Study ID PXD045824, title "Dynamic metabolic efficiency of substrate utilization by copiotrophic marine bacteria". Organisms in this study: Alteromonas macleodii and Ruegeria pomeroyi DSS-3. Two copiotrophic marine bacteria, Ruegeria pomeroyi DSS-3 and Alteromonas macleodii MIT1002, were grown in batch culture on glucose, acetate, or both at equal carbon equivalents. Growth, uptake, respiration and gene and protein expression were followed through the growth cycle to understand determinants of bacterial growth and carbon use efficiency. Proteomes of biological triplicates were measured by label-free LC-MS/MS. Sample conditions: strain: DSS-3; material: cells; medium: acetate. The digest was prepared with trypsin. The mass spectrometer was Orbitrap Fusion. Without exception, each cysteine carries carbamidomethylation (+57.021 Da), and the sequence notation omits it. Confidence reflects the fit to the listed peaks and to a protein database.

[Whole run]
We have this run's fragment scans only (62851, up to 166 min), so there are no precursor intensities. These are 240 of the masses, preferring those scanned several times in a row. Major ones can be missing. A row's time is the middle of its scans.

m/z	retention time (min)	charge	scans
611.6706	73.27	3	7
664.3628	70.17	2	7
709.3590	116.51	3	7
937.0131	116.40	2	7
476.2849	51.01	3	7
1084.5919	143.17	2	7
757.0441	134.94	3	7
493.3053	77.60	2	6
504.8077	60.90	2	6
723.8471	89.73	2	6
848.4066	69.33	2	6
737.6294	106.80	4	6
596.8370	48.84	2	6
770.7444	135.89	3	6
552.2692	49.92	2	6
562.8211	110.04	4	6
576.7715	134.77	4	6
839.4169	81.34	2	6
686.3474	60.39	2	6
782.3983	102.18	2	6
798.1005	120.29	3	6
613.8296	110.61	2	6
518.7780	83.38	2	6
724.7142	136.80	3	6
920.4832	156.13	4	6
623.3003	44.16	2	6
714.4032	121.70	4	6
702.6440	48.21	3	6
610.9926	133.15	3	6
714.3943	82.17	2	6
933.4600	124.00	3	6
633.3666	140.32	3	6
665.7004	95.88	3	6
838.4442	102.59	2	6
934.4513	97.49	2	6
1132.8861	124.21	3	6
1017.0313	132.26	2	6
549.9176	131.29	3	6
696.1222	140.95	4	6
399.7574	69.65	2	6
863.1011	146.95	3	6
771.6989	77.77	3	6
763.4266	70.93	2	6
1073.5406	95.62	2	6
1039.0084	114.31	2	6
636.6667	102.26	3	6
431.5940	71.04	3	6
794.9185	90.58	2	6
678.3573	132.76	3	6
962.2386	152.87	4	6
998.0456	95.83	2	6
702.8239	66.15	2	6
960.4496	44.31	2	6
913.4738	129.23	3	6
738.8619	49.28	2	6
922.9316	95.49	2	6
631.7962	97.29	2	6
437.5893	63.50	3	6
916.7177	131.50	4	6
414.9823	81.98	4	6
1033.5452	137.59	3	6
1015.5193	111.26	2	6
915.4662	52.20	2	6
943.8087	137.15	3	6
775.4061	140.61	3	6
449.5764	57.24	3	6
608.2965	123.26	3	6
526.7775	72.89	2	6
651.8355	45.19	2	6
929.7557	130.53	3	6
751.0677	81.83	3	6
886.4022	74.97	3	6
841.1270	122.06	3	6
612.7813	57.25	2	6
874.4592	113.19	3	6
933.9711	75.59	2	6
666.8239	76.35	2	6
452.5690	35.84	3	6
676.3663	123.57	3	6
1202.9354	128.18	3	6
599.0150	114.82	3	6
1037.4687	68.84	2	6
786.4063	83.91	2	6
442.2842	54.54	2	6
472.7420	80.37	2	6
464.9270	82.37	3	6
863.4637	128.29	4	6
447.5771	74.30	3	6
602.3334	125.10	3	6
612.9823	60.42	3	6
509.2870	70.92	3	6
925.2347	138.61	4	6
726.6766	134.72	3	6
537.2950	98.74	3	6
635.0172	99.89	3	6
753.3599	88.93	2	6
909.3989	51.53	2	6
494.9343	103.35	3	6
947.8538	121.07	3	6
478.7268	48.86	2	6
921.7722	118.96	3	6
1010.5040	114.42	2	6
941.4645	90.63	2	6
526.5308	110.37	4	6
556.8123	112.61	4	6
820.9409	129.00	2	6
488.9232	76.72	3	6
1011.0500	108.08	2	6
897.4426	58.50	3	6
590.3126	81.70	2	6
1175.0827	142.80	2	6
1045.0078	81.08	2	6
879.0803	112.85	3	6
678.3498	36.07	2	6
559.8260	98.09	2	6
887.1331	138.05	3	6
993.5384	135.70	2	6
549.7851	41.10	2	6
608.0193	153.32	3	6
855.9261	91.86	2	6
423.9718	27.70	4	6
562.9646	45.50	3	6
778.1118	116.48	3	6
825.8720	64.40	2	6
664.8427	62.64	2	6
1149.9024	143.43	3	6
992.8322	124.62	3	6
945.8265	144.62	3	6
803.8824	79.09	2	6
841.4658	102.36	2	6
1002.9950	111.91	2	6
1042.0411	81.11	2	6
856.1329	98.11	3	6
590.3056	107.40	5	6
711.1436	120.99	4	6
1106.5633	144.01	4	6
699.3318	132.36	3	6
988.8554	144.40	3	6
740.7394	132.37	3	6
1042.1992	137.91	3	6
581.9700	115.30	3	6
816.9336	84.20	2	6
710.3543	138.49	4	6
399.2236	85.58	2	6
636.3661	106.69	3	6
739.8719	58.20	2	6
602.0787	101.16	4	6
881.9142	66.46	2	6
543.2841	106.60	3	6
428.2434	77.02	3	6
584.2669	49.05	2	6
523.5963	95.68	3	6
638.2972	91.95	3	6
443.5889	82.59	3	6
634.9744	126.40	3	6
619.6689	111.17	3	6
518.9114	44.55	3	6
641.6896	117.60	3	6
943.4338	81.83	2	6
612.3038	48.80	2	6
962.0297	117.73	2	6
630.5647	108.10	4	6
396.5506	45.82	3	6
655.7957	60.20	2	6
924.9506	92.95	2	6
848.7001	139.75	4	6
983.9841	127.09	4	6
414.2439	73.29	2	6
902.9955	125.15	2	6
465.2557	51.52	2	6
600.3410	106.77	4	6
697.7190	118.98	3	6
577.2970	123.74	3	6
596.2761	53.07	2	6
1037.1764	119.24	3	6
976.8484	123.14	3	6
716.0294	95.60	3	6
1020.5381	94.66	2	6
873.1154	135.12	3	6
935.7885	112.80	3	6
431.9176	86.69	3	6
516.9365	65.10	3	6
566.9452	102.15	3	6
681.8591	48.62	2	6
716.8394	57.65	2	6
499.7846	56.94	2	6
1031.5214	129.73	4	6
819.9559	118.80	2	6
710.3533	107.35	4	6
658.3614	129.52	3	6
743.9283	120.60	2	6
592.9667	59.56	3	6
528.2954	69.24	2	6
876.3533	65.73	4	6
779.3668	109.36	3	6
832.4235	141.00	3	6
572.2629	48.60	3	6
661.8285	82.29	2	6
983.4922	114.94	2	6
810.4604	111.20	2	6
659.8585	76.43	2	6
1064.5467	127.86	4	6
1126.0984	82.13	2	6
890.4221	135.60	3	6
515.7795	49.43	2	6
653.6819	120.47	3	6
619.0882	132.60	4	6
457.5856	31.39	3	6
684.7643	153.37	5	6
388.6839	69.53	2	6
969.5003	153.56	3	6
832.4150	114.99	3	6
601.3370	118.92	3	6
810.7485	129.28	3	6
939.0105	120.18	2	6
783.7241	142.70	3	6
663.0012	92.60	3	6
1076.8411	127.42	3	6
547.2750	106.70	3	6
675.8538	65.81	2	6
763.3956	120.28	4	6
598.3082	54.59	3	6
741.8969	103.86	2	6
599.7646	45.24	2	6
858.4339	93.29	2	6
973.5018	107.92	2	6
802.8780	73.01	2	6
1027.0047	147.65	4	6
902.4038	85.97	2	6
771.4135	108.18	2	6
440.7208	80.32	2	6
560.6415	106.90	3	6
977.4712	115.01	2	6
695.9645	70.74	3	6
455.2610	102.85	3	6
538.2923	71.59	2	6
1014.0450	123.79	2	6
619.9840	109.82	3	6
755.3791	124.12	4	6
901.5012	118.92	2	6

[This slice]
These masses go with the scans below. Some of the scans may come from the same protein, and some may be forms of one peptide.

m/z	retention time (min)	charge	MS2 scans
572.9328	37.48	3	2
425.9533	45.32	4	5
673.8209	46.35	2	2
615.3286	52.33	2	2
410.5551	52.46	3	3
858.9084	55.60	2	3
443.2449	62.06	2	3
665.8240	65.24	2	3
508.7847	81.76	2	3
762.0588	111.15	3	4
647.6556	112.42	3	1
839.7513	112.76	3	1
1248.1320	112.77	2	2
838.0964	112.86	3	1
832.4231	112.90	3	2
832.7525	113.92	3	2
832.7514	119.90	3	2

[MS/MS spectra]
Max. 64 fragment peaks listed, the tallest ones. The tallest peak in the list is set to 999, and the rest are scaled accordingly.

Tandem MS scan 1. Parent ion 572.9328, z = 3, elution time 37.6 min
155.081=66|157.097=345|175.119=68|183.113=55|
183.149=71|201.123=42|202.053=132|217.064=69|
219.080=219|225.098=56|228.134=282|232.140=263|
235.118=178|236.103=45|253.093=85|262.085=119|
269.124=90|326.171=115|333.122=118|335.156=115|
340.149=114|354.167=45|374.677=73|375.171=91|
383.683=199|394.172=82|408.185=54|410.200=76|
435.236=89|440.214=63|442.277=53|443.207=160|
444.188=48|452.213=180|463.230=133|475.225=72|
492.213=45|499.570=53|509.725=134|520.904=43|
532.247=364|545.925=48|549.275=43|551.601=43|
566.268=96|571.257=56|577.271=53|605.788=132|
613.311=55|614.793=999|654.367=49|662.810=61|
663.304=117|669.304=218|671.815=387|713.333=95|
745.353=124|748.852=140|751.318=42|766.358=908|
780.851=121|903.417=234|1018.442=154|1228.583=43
Best hit: GVAM[+15.9949]NPIDHPHGGGEGR, probability 0.99
Source protein: Large ribosomal subunit protein uL2 (rplB, Q5LW59)
Matched peaks:
y1 175.119
y2 232.140
y5 475.225
y6 532.247
y7 669.304
y7^2 335.156
y8 766.358
y8^2 383.683
y9 903.417
y9^2 452.213
y10 1018.442
y10^2 509.725
y11^2 566.268
y12 1228.583
y12^2 614.793
y13^2 671.815
y15^2 780.851
y15^3 520.904
b2 157.097
b3 228.134
b4 375.171
y8-18^2 374.677
y9-18^2 443.207
y12-18^2 605.788
y13-18^2 662.810
y13-17^2 663.304
y15-64^2 748.852
precursor-64^3 551.601
AM[+15.9949] internal 219.080
DH-28 internal 225.098
HP internal 235.118
DH internal 253.093
M[+15.9949]N internal 262.085
PID internal 326.171
AM[+15.9949]N internal 333.122
NPID internal 440.214
PIDH internal 463.230

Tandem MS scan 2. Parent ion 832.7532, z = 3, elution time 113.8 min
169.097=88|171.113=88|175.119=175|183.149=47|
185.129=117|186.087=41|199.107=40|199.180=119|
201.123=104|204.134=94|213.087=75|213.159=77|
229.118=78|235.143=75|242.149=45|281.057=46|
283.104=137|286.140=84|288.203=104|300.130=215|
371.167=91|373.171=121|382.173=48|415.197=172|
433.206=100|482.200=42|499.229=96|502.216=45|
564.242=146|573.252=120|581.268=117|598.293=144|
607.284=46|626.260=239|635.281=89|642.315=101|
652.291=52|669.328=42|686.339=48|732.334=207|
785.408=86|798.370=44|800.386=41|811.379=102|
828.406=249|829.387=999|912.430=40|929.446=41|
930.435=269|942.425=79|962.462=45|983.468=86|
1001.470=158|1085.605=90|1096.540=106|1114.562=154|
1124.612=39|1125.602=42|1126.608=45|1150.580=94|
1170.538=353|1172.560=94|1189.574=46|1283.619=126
Best hit: NGQAQVAESGLDLVLATPPAMGGN[+0.9840]GK, probability 0.95
Source protein: Organic hydroperoxide resistance protein (ohr, Q5LX35)
Matched peaks:
y2 204.134
y5 433.206
y6 564.242
y7 635.281
y8 732.334
y9 829.387
y9^2 415.197
y10 930.435
y11 1001.470
y12 1114.562
b3 300.130
b4 371.167
b5 499.229
b6 598.293
b7 669.328
b8 798.370
b10 942.425
b12 1170.538
b13 1283.619
y10-18 912.430
y11-18 983.468
y12-18 1096.540
b3-17 283.104
b5-17 482.200
b6-17 581.268
PA internal 169.097
VA internal 171.113
LA internal 185.129
GQ internal 186.087
TP internal 199.107
LD-28 internal 201.123
LV internal 213.159
LD internal 229.118
GLD internal 286.140
SGLD internal 373.171

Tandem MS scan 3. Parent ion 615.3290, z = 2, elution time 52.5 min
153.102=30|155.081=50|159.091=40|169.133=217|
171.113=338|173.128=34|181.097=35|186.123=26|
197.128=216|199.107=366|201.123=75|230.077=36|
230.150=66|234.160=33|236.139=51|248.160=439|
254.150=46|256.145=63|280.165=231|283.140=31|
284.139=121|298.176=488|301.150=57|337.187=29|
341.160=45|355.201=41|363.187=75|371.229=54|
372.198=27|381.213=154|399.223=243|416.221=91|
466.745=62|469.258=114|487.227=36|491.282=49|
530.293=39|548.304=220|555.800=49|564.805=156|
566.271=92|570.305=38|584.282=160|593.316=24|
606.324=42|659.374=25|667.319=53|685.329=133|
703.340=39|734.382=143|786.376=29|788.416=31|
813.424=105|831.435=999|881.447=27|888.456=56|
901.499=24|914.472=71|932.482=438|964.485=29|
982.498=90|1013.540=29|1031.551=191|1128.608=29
Best hit: TPVTPWGKDTK, probability 0.99
Source protein: Large ribosomal subunit protein uL2 (rplB, Q5LW59)
Matched peaks:
y2 248.160
y3 363.187
y4 491.282
y5 548.304
y6 734.382
y7 831.435
y7^2 416.221
y8 932.482
y8^2 466.745
y9 1031.551
y10 1128.608
y10^2 564.805
b2 199.107
b3 298.176
b4 399.223
b9 982.498
y2-18 230.150
y5-18 530.293
y7-18 813.424
y8-18 914.472
y9-18 1013.540
y10-18^2 555.800
b2-18 181.097
b3-18 280.165
b4-18 381.213
b9-18 964.485
a2 171.113
a4 371.229
precursor-18^2 606.324
PV-28 internal 169.133
VT-28 internal 173.128
GK internal 186.123
PV internal 197.128
VT internal 201.123
PW-28 internal 256.145
PW internal 284.139
GKD internal 301.150
PWG internal 341.160
PWGK internal 469.258
WGKD internal 487.227
PWGKD internal 584.282
PWGKDT internal 685.329
imm. W 159.091

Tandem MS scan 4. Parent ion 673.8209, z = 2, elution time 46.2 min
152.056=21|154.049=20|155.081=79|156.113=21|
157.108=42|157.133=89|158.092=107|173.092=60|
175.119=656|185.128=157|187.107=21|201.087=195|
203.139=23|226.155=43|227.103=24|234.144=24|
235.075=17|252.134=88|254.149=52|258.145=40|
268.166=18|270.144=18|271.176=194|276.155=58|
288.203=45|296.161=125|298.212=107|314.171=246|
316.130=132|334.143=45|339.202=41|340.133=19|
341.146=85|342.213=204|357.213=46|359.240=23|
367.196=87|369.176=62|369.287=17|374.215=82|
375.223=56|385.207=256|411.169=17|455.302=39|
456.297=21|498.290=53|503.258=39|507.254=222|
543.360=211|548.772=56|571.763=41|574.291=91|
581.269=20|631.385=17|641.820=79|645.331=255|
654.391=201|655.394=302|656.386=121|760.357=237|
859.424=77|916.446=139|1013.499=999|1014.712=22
Best hit: VSM[+15.9949]PGVDAAEAQR, probability 0.99
Source protein: Organic hydroperoxide resistance protein (ohr, Q5LX35)
Matched peaks:
y1 175.119
y3 374.215
y4 503.258
y5 574.291
y6 645.331
y7 760.357
y8 859.424
y9 916.446
y10 1013.499
y10^2 507.254
b2 187.107
b3 334.143
y1-18 157.108
y1-17 158.092
y11-18^2 571.763
b3-64 270.144
b3-18 316.130
b4-64 367.196
precursor-64^2 641.820
PG internal 155.081
AE-28 internal 173.092
AE internal 201.087
SM[+15.9949] internal 235.075
PGV internal 254.149
PGVD internal 369.176

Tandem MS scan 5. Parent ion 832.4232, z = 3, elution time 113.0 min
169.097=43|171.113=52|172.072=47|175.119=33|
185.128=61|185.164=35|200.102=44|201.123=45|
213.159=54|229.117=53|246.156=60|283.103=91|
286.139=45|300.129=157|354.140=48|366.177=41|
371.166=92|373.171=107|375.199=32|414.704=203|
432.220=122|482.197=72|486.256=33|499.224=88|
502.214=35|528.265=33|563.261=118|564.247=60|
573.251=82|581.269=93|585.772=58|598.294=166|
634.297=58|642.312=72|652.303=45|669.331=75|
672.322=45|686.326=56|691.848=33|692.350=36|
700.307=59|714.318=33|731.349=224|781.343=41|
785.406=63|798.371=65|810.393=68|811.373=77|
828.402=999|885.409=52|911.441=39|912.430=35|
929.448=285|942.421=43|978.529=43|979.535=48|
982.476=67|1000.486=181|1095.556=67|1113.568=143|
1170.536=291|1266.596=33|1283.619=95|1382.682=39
Against scan 2, the neutral mass is about 0.99 Da lighter. The peaks in common include scan 2's b4, b5, b6, b7, b8, b10, b12 and b13. Shifted by that mass: that scan's y5 to 432.220, y6 to 563.261, y7 to 634.297, y8 to 731.349, y9 to 828.402.
Best hit: NGQAQVAESGLDLVLATPPAMGGNGK, probability 0.99
Source protein: Organic hydroperoxide resistance protein (ohr, Q5LX35)
Matched peaks:
y4 375.199
y5 432.220
y6 563.261
y7 634.297
y8 731.349
y8^2 366.177
y9 828.402
y9^2 414.704
y10 929.448
y11 1000.486
y12 1113.568
b2 172.072
b3 300.129
b4 371.166
b5 499.224
b6 598.294
b7 669.331
b8 798.371
b9 885.409
b10 942.421
b12 1170.536
b13 1283.619
b14 1382.682
y8-17 714.318
y9-17 811.373
y10-18 911.441
y10-17 912.430
y11-18 982.476
y12-18 1095.556
b3-17 283.103
b4-17 354.140
b5-17 482.197
b6-17 581.269
b7-17 652.303
b8-17 781.343
b13-17 1266.596
PA internal 169.097
VA internal 171.113
LA internal 185.128
LV-28 internal 185.164
QA internal 200.102
LD-28 internal 201.123
LV internal 213.159
LD internal 229.117
GLD internal 286.139
SGLD internal 373.171

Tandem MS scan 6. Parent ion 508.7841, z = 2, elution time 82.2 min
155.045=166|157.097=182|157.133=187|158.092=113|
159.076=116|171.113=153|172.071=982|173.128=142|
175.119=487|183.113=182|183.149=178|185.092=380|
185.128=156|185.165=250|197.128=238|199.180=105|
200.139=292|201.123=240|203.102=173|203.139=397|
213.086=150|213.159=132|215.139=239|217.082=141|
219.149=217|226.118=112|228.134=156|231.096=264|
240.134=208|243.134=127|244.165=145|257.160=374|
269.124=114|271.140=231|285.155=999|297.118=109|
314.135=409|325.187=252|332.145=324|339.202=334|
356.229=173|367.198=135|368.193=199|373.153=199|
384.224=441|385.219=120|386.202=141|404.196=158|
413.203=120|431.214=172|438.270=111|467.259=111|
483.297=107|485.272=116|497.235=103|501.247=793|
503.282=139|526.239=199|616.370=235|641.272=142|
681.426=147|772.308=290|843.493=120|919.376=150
Best hit: GNIVVTTEIA, probability 0.95
Source protein: Organic hydroperoxide resistance protein (ohr, Q5LX35)
Matched peaks:
y2 203.139
b2 172.071
b3 285.155
b4 384.224
b5 483.297
y2-18 185.128
b2-17 155.045
b4-17 367.198
a3 257.160
a4 356.229
TTE-18 internal 314.135
TTE internal 332.145
VTTE internal 431.214

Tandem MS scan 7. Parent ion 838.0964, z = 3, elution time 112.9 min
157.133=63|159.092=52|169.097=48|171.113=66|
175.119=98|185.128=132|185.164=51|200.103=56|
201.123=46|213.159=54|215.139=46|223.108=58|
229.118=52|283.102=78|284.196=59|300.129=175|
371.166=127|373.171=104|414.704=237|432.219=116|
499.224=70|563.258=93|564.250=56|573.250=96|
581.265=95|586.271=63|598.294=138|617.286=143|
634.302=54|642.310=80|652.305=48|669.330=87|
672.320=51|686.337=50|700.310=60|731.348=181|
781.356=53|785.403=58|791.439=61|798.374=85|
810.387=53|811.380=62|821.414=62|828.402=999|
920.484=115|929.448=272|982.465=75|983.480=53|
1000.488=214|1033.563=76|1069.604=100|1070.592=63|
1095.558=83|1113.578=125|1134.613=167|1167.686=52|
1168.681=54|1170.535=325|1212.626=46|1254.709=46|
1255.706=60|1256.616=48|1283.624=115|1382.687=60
Best hit: NGQAQVAESGLDLVLATP[+15.9949]PAMGGNGK picked at isotope +1, probability 0.60 or NGQAQVAESGLDLVLATPPAM[+15.9949]GGNGK picked at isotope +1, probability 0.25
Same sequence; the site is what is uncertain.
Source protein: Organic hydroperoxide resistance protein (ohr, Q5LX35)
Matched peaks for the first candidate:
y5 432.219
y6 563.258
y7 634.302
y8 731.348
b3 300.129
b4 371.166
b5 499.224
b6 598.294
b7 669.330
b8 798.374
b12 1170.535
b13 1283.624
b14 1382.687
b3-17 283.102
b6-17 581.265
b7-17 652.305
VLA internal 284.196
SGLD internal 373.171

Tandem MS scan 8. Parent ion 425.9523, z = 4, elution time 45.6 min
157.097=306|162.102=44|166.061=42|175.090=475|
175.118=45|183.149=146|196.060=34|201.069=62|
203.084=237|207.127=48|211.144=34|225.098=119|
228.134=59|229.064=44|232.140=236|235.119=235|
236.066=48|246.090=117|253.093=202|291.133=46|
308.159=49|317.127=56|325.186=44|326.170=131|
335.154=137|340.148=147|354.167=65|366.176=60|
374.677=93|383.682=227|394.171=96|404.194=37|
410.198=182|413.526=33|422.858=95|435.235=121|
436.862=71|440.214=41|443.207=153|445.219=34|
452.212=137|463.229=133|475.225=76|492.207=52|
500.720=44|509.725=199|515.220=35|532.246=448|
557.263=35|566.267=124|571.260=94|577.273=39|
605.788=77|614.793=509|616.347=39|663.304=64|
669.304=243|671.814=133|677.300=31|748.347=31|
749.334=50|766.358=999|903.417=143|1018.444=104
Relative to scan 1, this peptide measures about 16.00 Da lighter. The peaks in common include that scan's y8^2, y9, y9^2, y10, y10^2, y11^2, y12^2 and y13^2.
Best hit: GVAMNPIDHPHGGGEGR, probability 0.99
Source protein: Large ribosomal subunit protein uL2 (rplB, Q5LW59)
Matched peaks:
y1 175.118
y2 232.140
y5 475.225
y6 532.246
y7 669.304
y7^2 335.154
y8 766.358
y8^2 383.682
y9 903.417
y9^2 452.212
y10 1018.444
y10^2 509.725
y11^2 566.267
y12^2 614.793
y12^3 410.198
y13^2 671.814
b2 157.097
b3 228.134
y6-17 515.220
y8-18 748.347
y8-17 749.334
y8-18^2 374.677
y9-18^2 443.207
y10-18^2 500.720
y11-18^2 557.263
y12-18^2 605.788
y13-17^2 663.304
AM-28 internal 175.090
PI-28 internal 183.149
AM internal 203.084
PI internal 211.144
DH-28 internal 225.098
HP internal 235.119
MN internal 246.090
DH internal 253.093
AMN internal 317.127
NPI internal 325.186
PID internal 326.170
IDH internal 366.176
NPID internal 440.214
PIDH internal 463.229

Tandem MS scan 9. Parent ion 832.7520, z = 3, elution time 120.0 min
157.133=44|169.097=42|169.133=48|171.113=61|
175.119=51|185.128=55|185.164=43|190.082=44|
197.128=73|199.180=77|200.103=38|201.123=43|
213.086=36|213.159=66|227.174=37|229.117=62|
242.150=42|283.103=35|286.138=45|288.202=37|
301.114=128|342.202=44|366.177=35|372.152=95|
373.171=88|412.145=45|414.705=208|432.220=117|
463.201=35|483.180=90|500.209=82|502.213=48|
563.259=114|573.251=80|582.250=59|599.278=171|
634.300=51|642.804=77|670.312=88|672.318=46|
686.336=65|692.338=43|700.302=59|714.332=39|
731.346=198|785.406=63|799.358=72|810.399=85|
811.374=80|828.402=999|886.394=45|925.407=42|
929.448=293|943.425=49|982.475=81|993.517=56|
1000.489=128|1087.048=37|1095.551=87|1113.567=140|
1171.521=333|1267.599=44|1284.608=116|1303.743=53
Compared with scan 5, this peptide measures about 0.99 Da heavier. Shared peaks include scan 5's y7, y8, y8^2, y9, y9^2, y10, y11 and y12. Shifted by that mass: scan 5's b3 to 301.114, b4 to 372.152, b5 to 500.209, b6 to 599.278, b7 to 670.312.
Best hit: N[+0.9840]GQAQVAESGLDLVLATPPAMGGNGK, probability 0.90 or NGQ[+0.9840]AQVAESGLDLVLATPPAMGGNGK, probability 0.05
Same sequence; the site is what is uncertain.
Source protein: Organic hydroperoxide resistance protein (ohr, Q5LX35)
Matched peaks for the first candidate:
y5 432.220
y6 563.259
y7 634.300
y8 731.346
y8^2 366.177
y9 828.402
y9^2 414.705
y10 929.448
y11 1000.489
y12 1113.567
b3 301.114
b4 372.152
b5 500.209
b6 599.278
b7 670.312
b8 799.358
b9 886.394
b12 1171.521
b13 1284.608
y8-17 714.332
y9-17 811.374
y11-18 982.475
y12-18 1095.551
b3-18 283.103
b5-17 483.180
b6-17 582.250
b10-18 925.407
LA-28 internal 157.133
PA internal 169.097
VA internal 171.113
LA internal 185.128
LV-28 internal 185.164
QA internal 200.103
LD-28 internal 201.123
LV internal 213.159
LD internal 229.117
GLD internal 286.138
LDL internal 342.202
SGLD internal 373.171

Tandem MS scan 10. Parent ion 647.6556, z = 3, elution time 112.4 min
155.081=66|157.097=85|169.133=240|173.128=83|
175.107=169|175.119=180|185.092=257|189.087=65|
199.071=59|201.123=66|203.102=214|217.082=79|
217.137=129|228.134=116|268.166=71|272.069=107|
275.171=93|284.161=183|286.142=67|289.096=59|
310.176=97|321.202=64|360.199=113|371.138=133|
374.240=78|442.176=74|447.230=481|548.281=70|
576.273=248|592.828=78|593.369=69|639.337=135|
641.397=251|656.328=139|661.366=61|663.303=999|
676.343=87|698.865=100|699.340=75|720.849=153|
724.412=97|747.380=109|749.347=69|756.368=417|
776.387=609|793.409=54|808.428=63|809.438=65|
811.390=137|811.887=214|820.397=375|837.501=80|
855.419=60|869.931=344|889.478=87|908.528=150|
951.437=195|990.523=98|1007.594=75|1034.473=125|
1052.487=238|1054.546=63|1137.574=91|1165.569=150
Best hit: none found

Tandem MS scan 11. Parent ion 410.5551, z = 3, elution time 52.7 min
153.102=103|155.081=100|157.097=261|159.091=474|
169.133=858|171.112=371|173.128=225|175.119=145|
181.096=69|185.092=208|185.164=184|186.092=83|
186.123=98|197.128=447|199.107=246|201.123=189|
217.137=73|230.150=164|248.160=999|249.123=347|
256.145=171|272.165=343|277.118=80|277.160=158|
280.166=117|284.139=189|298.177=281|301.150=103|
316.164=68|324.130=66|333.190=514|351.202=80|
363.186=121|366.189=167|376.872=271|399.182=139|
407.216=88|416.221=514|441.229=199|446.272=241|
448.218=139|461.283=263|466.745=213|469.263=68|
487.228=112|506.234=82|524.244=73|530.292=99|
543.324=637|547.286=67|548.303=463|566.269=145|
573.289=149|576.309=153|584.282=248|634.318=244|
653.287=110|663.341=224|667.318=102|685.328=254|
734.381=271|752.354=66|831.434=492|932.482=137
Same neutral mass as scan 3, at another charge and at about the same time. The peaks in common include that scan's y2, y3, y5, y6, y7, y7^2, y8 and y8^2.
Best hit: TPVTPWGKDTK, probability 0.99
Source protein: Large ribosomal subunit protein uL2 (rplB, Q5LW59)
Matched peaks:
y2 248.160
y3 363.186
y5 548.303
y6 734.381
y7 831.434
y7^2 416.221
y8 932.482
y8^2 466.745
y10^3 376.872
b2 199.107
b3 298.177
y2-18 230.150
y5-18 530.292
y7-18^2 407.216
b2-18 181.096
b3-18 280.166
a2 171.112
GKD internal 301.150
WGKD internal 487.228
PWGKD internal 584.282
PWGKDT internal 685.328
imm. W 159.091

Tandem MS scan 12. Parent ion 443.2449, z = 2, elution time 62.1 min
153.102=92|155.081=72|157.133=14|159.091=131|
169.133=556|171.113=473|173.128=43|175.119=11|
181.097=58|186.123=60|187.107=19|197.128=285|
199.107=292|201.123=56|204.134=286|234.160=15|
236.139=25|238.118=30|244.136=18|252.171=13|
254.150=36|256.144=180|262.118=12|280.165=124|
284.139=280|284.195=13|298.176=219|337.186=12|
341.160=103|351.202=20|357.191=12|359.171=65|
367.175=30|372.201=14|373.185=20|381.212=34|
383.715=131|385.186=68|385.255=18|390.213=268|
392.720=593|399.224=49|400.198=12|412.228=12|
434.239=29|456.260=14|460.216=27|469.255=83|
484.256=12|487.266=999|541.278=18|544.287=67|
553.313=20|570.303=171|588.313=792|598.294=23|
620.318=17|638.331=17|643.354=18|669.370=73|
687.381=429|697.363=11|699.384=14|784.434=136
Relative to scan 3, the neutral mass is about 344.17 Da lighter. Shared peaks include that scan's b2, b3 and b4. Shifted by that mass, divided by the ion's charge: scan 3's y5 to 204.134 (y2 here), y6 to 390.213 (y3 here), y7 to 487.266 (y4 here), y7^2 to 244.136 (y4^2 here), y8 to 588.313 (y5 here).
Best hit: TPVTPWGK, probability 0.99
Source protein: Large ribosomal subunit protein uL2 (rplB, Q5LW59)
Matched peaks:
y2 204.134
y3 390.213
y4 487.266
y4^2 244.136
y5 588.313
y6 687.381
y7 784.434
y7^2 392.720
b2 199.107
b3 298.176
b4 399.224
y2-18 186.123
y2-17 187.107
y3-18 372.201
y3-17 373.185
y4-18 469.255
y5-18 570.303
y6-18 669.370
y7-18^2 383.715
b2-18 181.097
b3-18 280.165
b4-18 381.212
a2 171.113
precursor-18^2 434.239
PV-28 internal 169.133
VT-28 internal 173.128
PV internal 197.128
VT internal 201.123
PW-28 internal 256.144
PW internal 284.139
PWG internal 341.160
TPW-18 internal 367.175
TPW internal 385.186
VTPW internal 484.256
PVTPWG internal 638.331
imm. W 159.091

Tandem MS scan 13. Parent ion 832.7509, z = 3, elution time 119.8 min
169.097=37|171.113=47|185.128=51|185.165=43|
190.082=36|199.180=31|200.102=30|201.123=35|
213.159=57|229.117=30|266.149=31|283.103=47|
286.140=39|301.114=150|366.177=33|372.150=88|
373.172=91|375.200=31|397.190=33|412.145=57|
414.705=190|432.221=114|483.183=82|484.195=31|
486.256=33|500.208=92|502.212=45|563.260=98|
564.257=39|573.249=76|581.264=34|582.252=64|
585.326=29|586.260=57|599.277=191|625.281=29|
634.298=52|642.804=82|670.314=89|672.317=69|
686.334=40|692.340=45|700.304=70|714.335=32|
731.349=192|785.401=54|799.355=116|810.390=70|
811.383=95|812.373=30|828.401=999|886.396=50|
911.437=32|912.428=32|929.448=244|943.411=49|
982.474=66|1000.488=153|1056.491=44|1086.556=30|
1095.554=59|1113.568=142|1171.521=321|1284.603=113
The same precursor as scan 9 and at about the same time. The peaks in common include that scan's y7, y8, y8^2, y9, y9^2, y10, y11 and y12.
Best hit: N[+0.9840]GQAQVAESGLDLVLATPPAMGGNGK, probability 0.95
Source protein: Organic hydroperoxide resistance protein (ohr, Q5LX35)
Matched peaks:
y4 375.200
y5 432.221
y6 563.260
y7 634.298
y8 731.349
y8^2 366.177
y9 828.401
y9^2 414.705
y10 929.448
y11 1000.488
y12 1113.568
b3 301.114
b4 372.150
b5 500.208
b6 599.277
b7 670.314
b8 799.355
b9 886.396
b10 943.411
b11 1056.491
b12 1171.521
b13 1284.603
y9-17 811.383
y10-18 911.437
y10-17 912.428
y11-18 982.474
y12-18 1095.554
b3-18 283.103
b5-17 483.183
b6-18 581.264
b6-17 582.252
PA internal 169.097
VA internal 171.113
LA internal 185.128
LV-28 internal 185.165
QA internal 200.102
LD-28 internal 201.123
LV internal 213.159
LD internal 229.117
PPA internal 266.149
GLD internal 286.140
SGLD internal 373.172
PPAM internal 397.190

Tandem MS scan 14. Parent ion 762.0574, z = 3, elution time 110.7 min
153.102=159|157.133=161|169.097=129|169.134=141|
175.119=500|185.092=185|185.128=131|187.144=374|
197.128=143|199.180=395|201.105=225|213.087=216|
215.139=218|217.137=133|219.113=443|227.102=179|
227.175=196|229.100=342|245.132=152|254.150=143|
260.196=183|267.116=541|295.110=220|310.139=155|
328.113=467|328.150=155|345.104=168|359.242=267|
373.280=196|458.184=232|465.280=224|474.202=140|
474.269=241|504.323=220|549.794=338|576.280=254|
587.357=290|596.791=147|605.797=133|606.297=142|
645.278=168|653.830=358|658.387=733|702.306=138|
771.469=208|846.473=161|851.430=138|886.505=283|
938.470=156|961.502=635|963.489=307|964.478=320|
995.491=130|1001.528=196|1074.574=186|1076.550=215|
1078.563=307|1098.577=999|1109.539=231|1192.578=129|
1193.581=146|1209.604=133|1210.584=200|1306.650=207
Best hit: no reliable match
Part of the spectrum fits: YMEPETYATTPDDIALDAIR, 3+, precursor 762.36. Ions: y1 175.119, b2 295.110, y3 359.242, y4 474.269, y6 658.387, y7 771.469, y8 886.505, y9 1001.528, y10 1098.577

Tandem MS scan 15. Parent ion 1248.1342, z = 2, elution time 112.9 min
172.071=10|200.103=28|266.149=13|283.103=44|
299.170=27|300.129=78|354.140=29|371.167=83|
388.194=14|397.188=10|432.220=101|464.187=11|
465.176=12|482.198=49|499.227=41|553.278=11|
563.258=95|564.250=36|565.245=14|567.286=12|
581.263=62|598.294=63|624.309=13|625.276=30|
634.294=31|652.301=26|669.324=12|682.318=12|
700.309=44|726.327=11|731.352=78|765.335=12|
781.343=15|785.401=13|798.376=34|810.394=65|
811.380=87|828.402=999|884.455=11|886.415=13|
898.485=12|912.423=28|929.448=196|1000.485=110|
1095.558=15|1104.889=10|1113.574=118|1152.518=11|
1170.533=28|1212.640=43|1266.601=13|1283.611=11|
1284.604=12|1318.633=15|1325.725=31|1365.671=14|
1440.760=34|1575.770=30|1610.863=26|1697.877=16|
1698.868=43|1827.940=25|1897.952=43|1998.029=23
Same neutral mass as scan 5, at another charge and at about the same time. The peaks in common include that scan's y5, y6, y7, y8, y9, y10, y11 and y12.
Best hit: NGQAQVAESGLDLVLATPPAMGGNGK, probability 0.99
Source protein: Organic hydroperoxide resistance protein (ohr, Q5LX35)
Matched peaks:
y5 432.220
y6 563.258
y7 634.294
y8 731.352
y9 828.402
y10 929.448
y11 1000.485
y12 1113.574
y13 1212.640
y14 1325.725
y15 1440.760
y17 1610.863
y18 1697.877
y20 1897.952
b2 172.071
b3 300.129
b4 371.167
b5 499.227
b6 598.294
b7 669.324
b8 798.376
b12 1170.533
b13 1283.611
y9-17 811.380
y10-17 912.423
y12-18 1095.558
b3-17 283.103
b4-17 354.140
b5-17 482.198
b6-17 581.263
b7-17 652.301
b8-17 781.343
b12-18 1152.518
b13-17 1266.601
b14-17 1365.671
QA internal 200.103
PPA internal 266.149
AQV internal 299.170
PPAM internal 397.188
b13 M+1 1284.604

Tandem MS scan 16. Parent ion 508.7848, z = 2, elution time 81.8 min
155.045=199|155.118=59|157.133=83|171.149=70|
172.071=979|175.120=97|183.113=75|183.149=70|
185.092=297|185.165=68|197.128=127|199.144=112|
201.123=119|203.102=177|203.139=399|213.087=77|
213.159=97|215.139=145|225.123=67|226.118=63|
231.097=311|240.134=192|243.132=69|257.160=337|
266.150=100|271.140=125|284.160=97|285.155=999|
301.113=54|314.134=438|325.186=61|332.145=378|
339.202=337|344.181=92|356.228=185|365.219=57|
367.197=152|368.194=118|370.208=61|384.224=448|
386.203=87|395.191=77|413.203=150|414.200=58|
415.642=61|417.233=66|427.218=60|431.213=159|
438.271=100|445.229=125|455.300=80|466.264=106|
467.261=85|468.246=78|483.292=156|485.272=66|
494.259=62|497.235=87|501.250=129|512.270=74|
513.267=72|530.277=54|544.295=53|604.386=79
Same precursor as scan 6 and at about the same time. The peaks in common include scan 6's b2, b3, b4, b5 and y2.
Best hit: GNIVVTTEIA, probability 0.99
Source protein: Organic hydroperoxide resistance protein (ohr, Q5LX35)
Matched peaks:
y2 203.139
b2 172.071
b3 285.155
b4 384.224
b5 483.292
b2-17 155.045
b4-17 367.197
b5-17 466.264
a3 257.160
a4 356.228
a5 455.300
TTE-18 internal 314.134
TTE internal 332.145
TEI internal 344.181
VTTE internal 431.213
TTEI internal 445.229

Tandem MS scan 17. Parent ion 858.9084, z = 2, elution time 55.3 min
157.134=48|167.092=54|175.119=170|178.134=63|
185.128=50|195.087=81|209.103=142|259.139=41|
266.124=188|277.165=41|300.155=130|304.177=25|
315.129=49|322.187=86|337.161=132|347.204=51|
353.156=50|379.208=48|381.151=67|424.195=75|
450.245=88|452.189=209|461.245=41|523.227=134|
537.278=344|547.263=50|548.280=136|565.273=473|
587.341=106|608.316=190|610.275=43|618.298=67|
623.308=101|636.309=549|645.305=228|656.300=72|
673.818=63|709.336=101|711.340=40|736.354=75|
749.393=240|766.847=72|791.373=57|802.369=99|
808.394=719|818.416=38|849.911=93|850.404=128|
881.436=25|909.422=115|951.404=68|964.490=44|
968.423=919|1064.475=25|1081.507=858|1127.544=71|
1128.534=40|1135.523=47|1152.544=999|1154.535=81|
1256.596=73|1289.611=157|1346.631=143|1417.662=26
Best hit: IADAGHAICPYSNATR, probability 0.99
Source protein: Organic hydroperoxide resistance protein (ohr, Q5LX35)
Matched peaks:
y1 175.119
y3 347.204
y4 461.245
y5 548.280
y6 711.340
y7 808.394
y8 968.423
y9 1081.507
y10 1152.544
y11 1289.611
y11^2 645.305
y12 1346.631
y12^2 673.818
y13 1417.662
y13^2 709.336
y14^2 766.847
y15^2 802.369
b2 185.128
b3 300.155
b6 565.273
b7 636.309
b8 749.393
b9 909.422
y2-17 259.139
y7-17 791.373
y8-17 951.404
y9-17 1064.475
y10-17 1135.523
b6-18 547.263
b7-18 618.298
a2 157.134
a6 537.278
a7 608.316
precursor-18^2 849.911
GH-28 internal 167.092
GH internal 195.087
HA internal 209.103
AGH internal 266.124
ADAG internal 315.129
HAI internal 322.187
AGHA internal 337.161
GHAI internal 379.208
DAGH internal 381.151

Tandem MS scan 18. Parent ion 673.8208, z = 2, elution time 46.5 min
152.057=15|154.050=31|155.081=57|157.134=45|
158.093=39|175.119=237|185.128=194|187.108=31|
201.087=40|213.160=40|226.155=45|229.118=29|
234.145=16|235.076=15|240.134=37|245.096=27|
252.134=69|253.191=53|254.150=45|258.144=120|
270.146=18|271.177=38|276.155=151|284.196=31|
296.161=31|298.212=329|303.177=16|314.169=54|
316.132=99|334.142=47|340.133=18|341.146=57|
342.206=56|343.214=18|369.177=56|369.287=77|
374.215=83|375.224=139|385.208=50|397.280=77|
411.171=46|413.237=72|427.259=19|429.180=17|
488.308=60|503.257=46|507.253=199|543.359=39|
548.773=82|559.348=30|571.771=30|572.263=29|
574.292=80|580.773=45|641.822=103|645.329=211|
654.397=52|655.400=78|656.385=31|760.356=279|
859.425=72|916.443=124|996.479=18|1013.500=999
Same precursor as scan 4 and at about the same time. Recurring here: scan 4's y4, y5, y6, y7, y8, y9, y10 and y10^2.
Best hit: VSM[+15.9949]PGVDAAEAQR, probability 0.99
Source protein: Organic hydroperoxide resistance protein (ohr, Q5LX35)
Matched peaks:
y1 175.119
y2 303.177
y3 374.215
y4 503.257
y5 574.292
y6 645.329
y7 760.356
y8 859.425
y9 916.443
y10 1013.500
y10^2 507.253
y11^2 580.773
b2 187.108
b3 334.142
y1-17 158.093
y10-17 996.479
y11-64^2 548.773
y11-18^2 571.771
y11-17^2 572.263
b3-64 270.146
b3-18 316.132
precursor-64^2 641.822
PG internal 155.081
AE internal 201.087
SM[+15.9949] internal 235.076
M[+15.9949]P internal 245.096
PGV internal 254.150
PGVD internal 369.177

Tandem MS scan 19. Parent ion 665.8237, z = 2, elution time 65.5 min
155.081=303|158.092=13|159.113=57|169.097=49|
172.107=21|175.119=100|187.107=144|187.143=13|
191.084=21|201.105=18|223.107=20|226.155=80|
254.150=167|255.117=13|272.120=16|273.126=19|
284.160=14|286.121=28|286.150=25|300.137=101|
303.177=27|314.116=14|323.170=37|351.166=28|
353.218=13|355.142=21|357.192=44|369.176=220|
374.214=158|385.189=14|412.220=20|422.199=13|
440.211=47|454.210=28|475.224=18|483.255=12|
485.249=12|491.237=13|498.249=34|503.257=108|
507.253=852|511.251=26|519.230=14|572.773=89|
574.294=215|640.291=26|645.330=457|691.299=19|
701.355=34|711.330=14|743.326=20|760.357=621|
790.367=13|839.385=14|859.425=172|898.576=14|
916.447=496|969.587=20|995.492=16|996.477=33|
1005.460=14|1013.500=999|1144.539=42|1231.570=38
Against scan 18, the neutral mass is about 15.99 Da lighter. Recurring here: scan 18's y4, y5, y6, y7, y8, y9, y10 and y10^2. Shifted by that mass, divided by the ion's charge: scan 18's y11^2 to 572.773.
Best hit: VSMPGVDAAEAQR, probability 0.99
Source protein: Organic hydroperoxide resistance protein (ohr, Q5LX35)
Matched peaks:
y1 175.119
y2 303.177
y3 374.214
y4 503.257
y5 574.294
y6 645.330
y6^2 323.170
y7 760.357
y8 859.425
y9 916.447
y10 1013.500
y10^2 507.253
y11 1144.539
y11^2 572.773
y12 1231.570
b2 187.107
y1-17 158.092
y2-17 286.150
y3-17 357.192
y4-18 485.249
y7-17 743.326
y10-18 995.492
y10-17 996.477
y10-18^2 498.249
b2-18 169.097
b3-18 300.137
b5-18 454.210
a2 159.113
PG internal 155.081
PGV internal 254.150
MPG internal 286.121
PGVD internal 369.176
MPGV internal 385.189
PGVDA internal 440.211
PGVDAA internal 511.251

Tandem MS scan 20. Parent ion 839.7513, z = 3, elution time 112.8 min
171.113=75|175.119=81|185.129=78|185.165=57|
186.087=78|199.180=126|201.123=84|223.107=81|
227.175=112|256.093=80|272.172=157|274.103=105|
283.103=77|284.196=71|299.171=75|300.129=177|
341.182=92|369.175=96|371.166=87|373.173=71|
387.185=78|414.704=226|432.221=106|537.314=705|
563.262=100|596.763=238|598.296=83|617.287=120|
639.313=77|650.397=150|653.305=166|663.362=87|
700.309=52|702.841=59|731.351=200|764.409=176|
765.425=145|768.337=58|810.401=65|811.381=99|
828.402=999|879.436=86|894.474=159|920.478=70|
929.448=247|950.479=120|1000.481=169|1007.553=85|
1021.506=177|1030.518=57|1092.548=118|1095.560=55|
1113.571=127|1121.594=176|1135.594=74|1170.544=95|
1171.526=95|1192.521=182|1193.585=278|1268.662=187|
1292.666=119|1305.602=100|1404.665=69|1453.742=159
Best hit: NGQAQVAESGLDLVLATPPAMGGNGK with a sodium ion in place of a proton (+21.982 Da); the site is not settled, probability 0.40
Source protein: Organic hydroperoxide resistance protein (ohr, Q5LX35), if the peptide is right
Matched peaks:
y5 432.221
y6 563.262
y8 731.351
y9 828.402
y9^2 414.704
y10 929.448
y11 1000.481
y12 1113.571
y14^2 663.362
b3 300.129
b4 371.166
b6 598.296
b12 1192.521
b13 1305.602
b14 1404.665
y9-17 811.381
y12-18 1095.560
y25-17^2 1193.585
b3-17 283.103
ESG-18 internal 256.093
ESG internal 274.103
VLA internal 284.196
AQV internal 299.171
VAES internal 387.185

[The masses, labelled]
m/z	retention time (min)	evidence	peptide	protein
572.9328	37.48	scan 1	GVAM[+15.9949]NPIDHPHGGGEGR	rplB
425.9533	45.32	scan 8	GVAMNPIDHPHGGGEGR	rplB
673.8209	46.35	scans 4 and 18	VSM[+15.9949]PGVDAAEAQR	ohr
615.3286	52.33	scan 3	TPVTPWGKDTK	rplB
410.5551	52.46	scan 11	TPVTPWGKDTK	rplB
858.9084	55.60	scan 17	IADAGHAICPYSNATR	ohr
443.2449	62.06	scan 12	TPVTPWGK	rplB
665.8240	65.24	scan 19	VSMPGVDAAEAQR	ohr
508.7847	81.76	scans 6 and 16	GNIVVTTEIA	ohr
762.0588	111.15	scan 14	unlabelled	-
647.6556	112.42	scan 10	unlabelled	-
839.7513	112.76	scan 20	NGQAQVAESGLDLVLATPPAMGGNGK with a sodium ion in place of a proton (+21.982 Da); the site is not settled (only a guess)	ohr, if the peptide is right
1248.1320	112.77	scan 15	NGQAQVAESGLDLVLATPPAMGGNGK	ohr
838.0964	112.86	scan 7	NGQAQVAESGLDLVLATP[+15.9949]PAMGGNGK picked at isotope +1 (site uncertain)	ohr
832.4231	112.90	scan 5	NGQAQVAESGLDLVLATPPAMGGNGK	ohr
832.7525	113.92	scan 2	NGQAQVAESGLDLVLATPPAMGGN[+0.9840]GK	ohr
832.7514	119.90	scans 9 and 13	N[+0.9840]GQAQVAESGLDLVLATPPAMGGNGK	ohr

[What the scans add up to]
- Scans 1, 3, 8, 11 and 12: 3 peptides of Large ribosomal subunit protein uL2 (rplB, Q5LW59). These scans cover residues 222-238 and 244-254 of its 280 residues.
- Scans 2, 4, 5, 6, 7, 9, 13, 15, 16, 17, 18 and 19: 4 peptides of Organic hydroperoxide resistance protein (ohr, Q5LX35). These scans cover residues 22-47 and 108-146 of its 146 residues. Scan 20 may belong here too.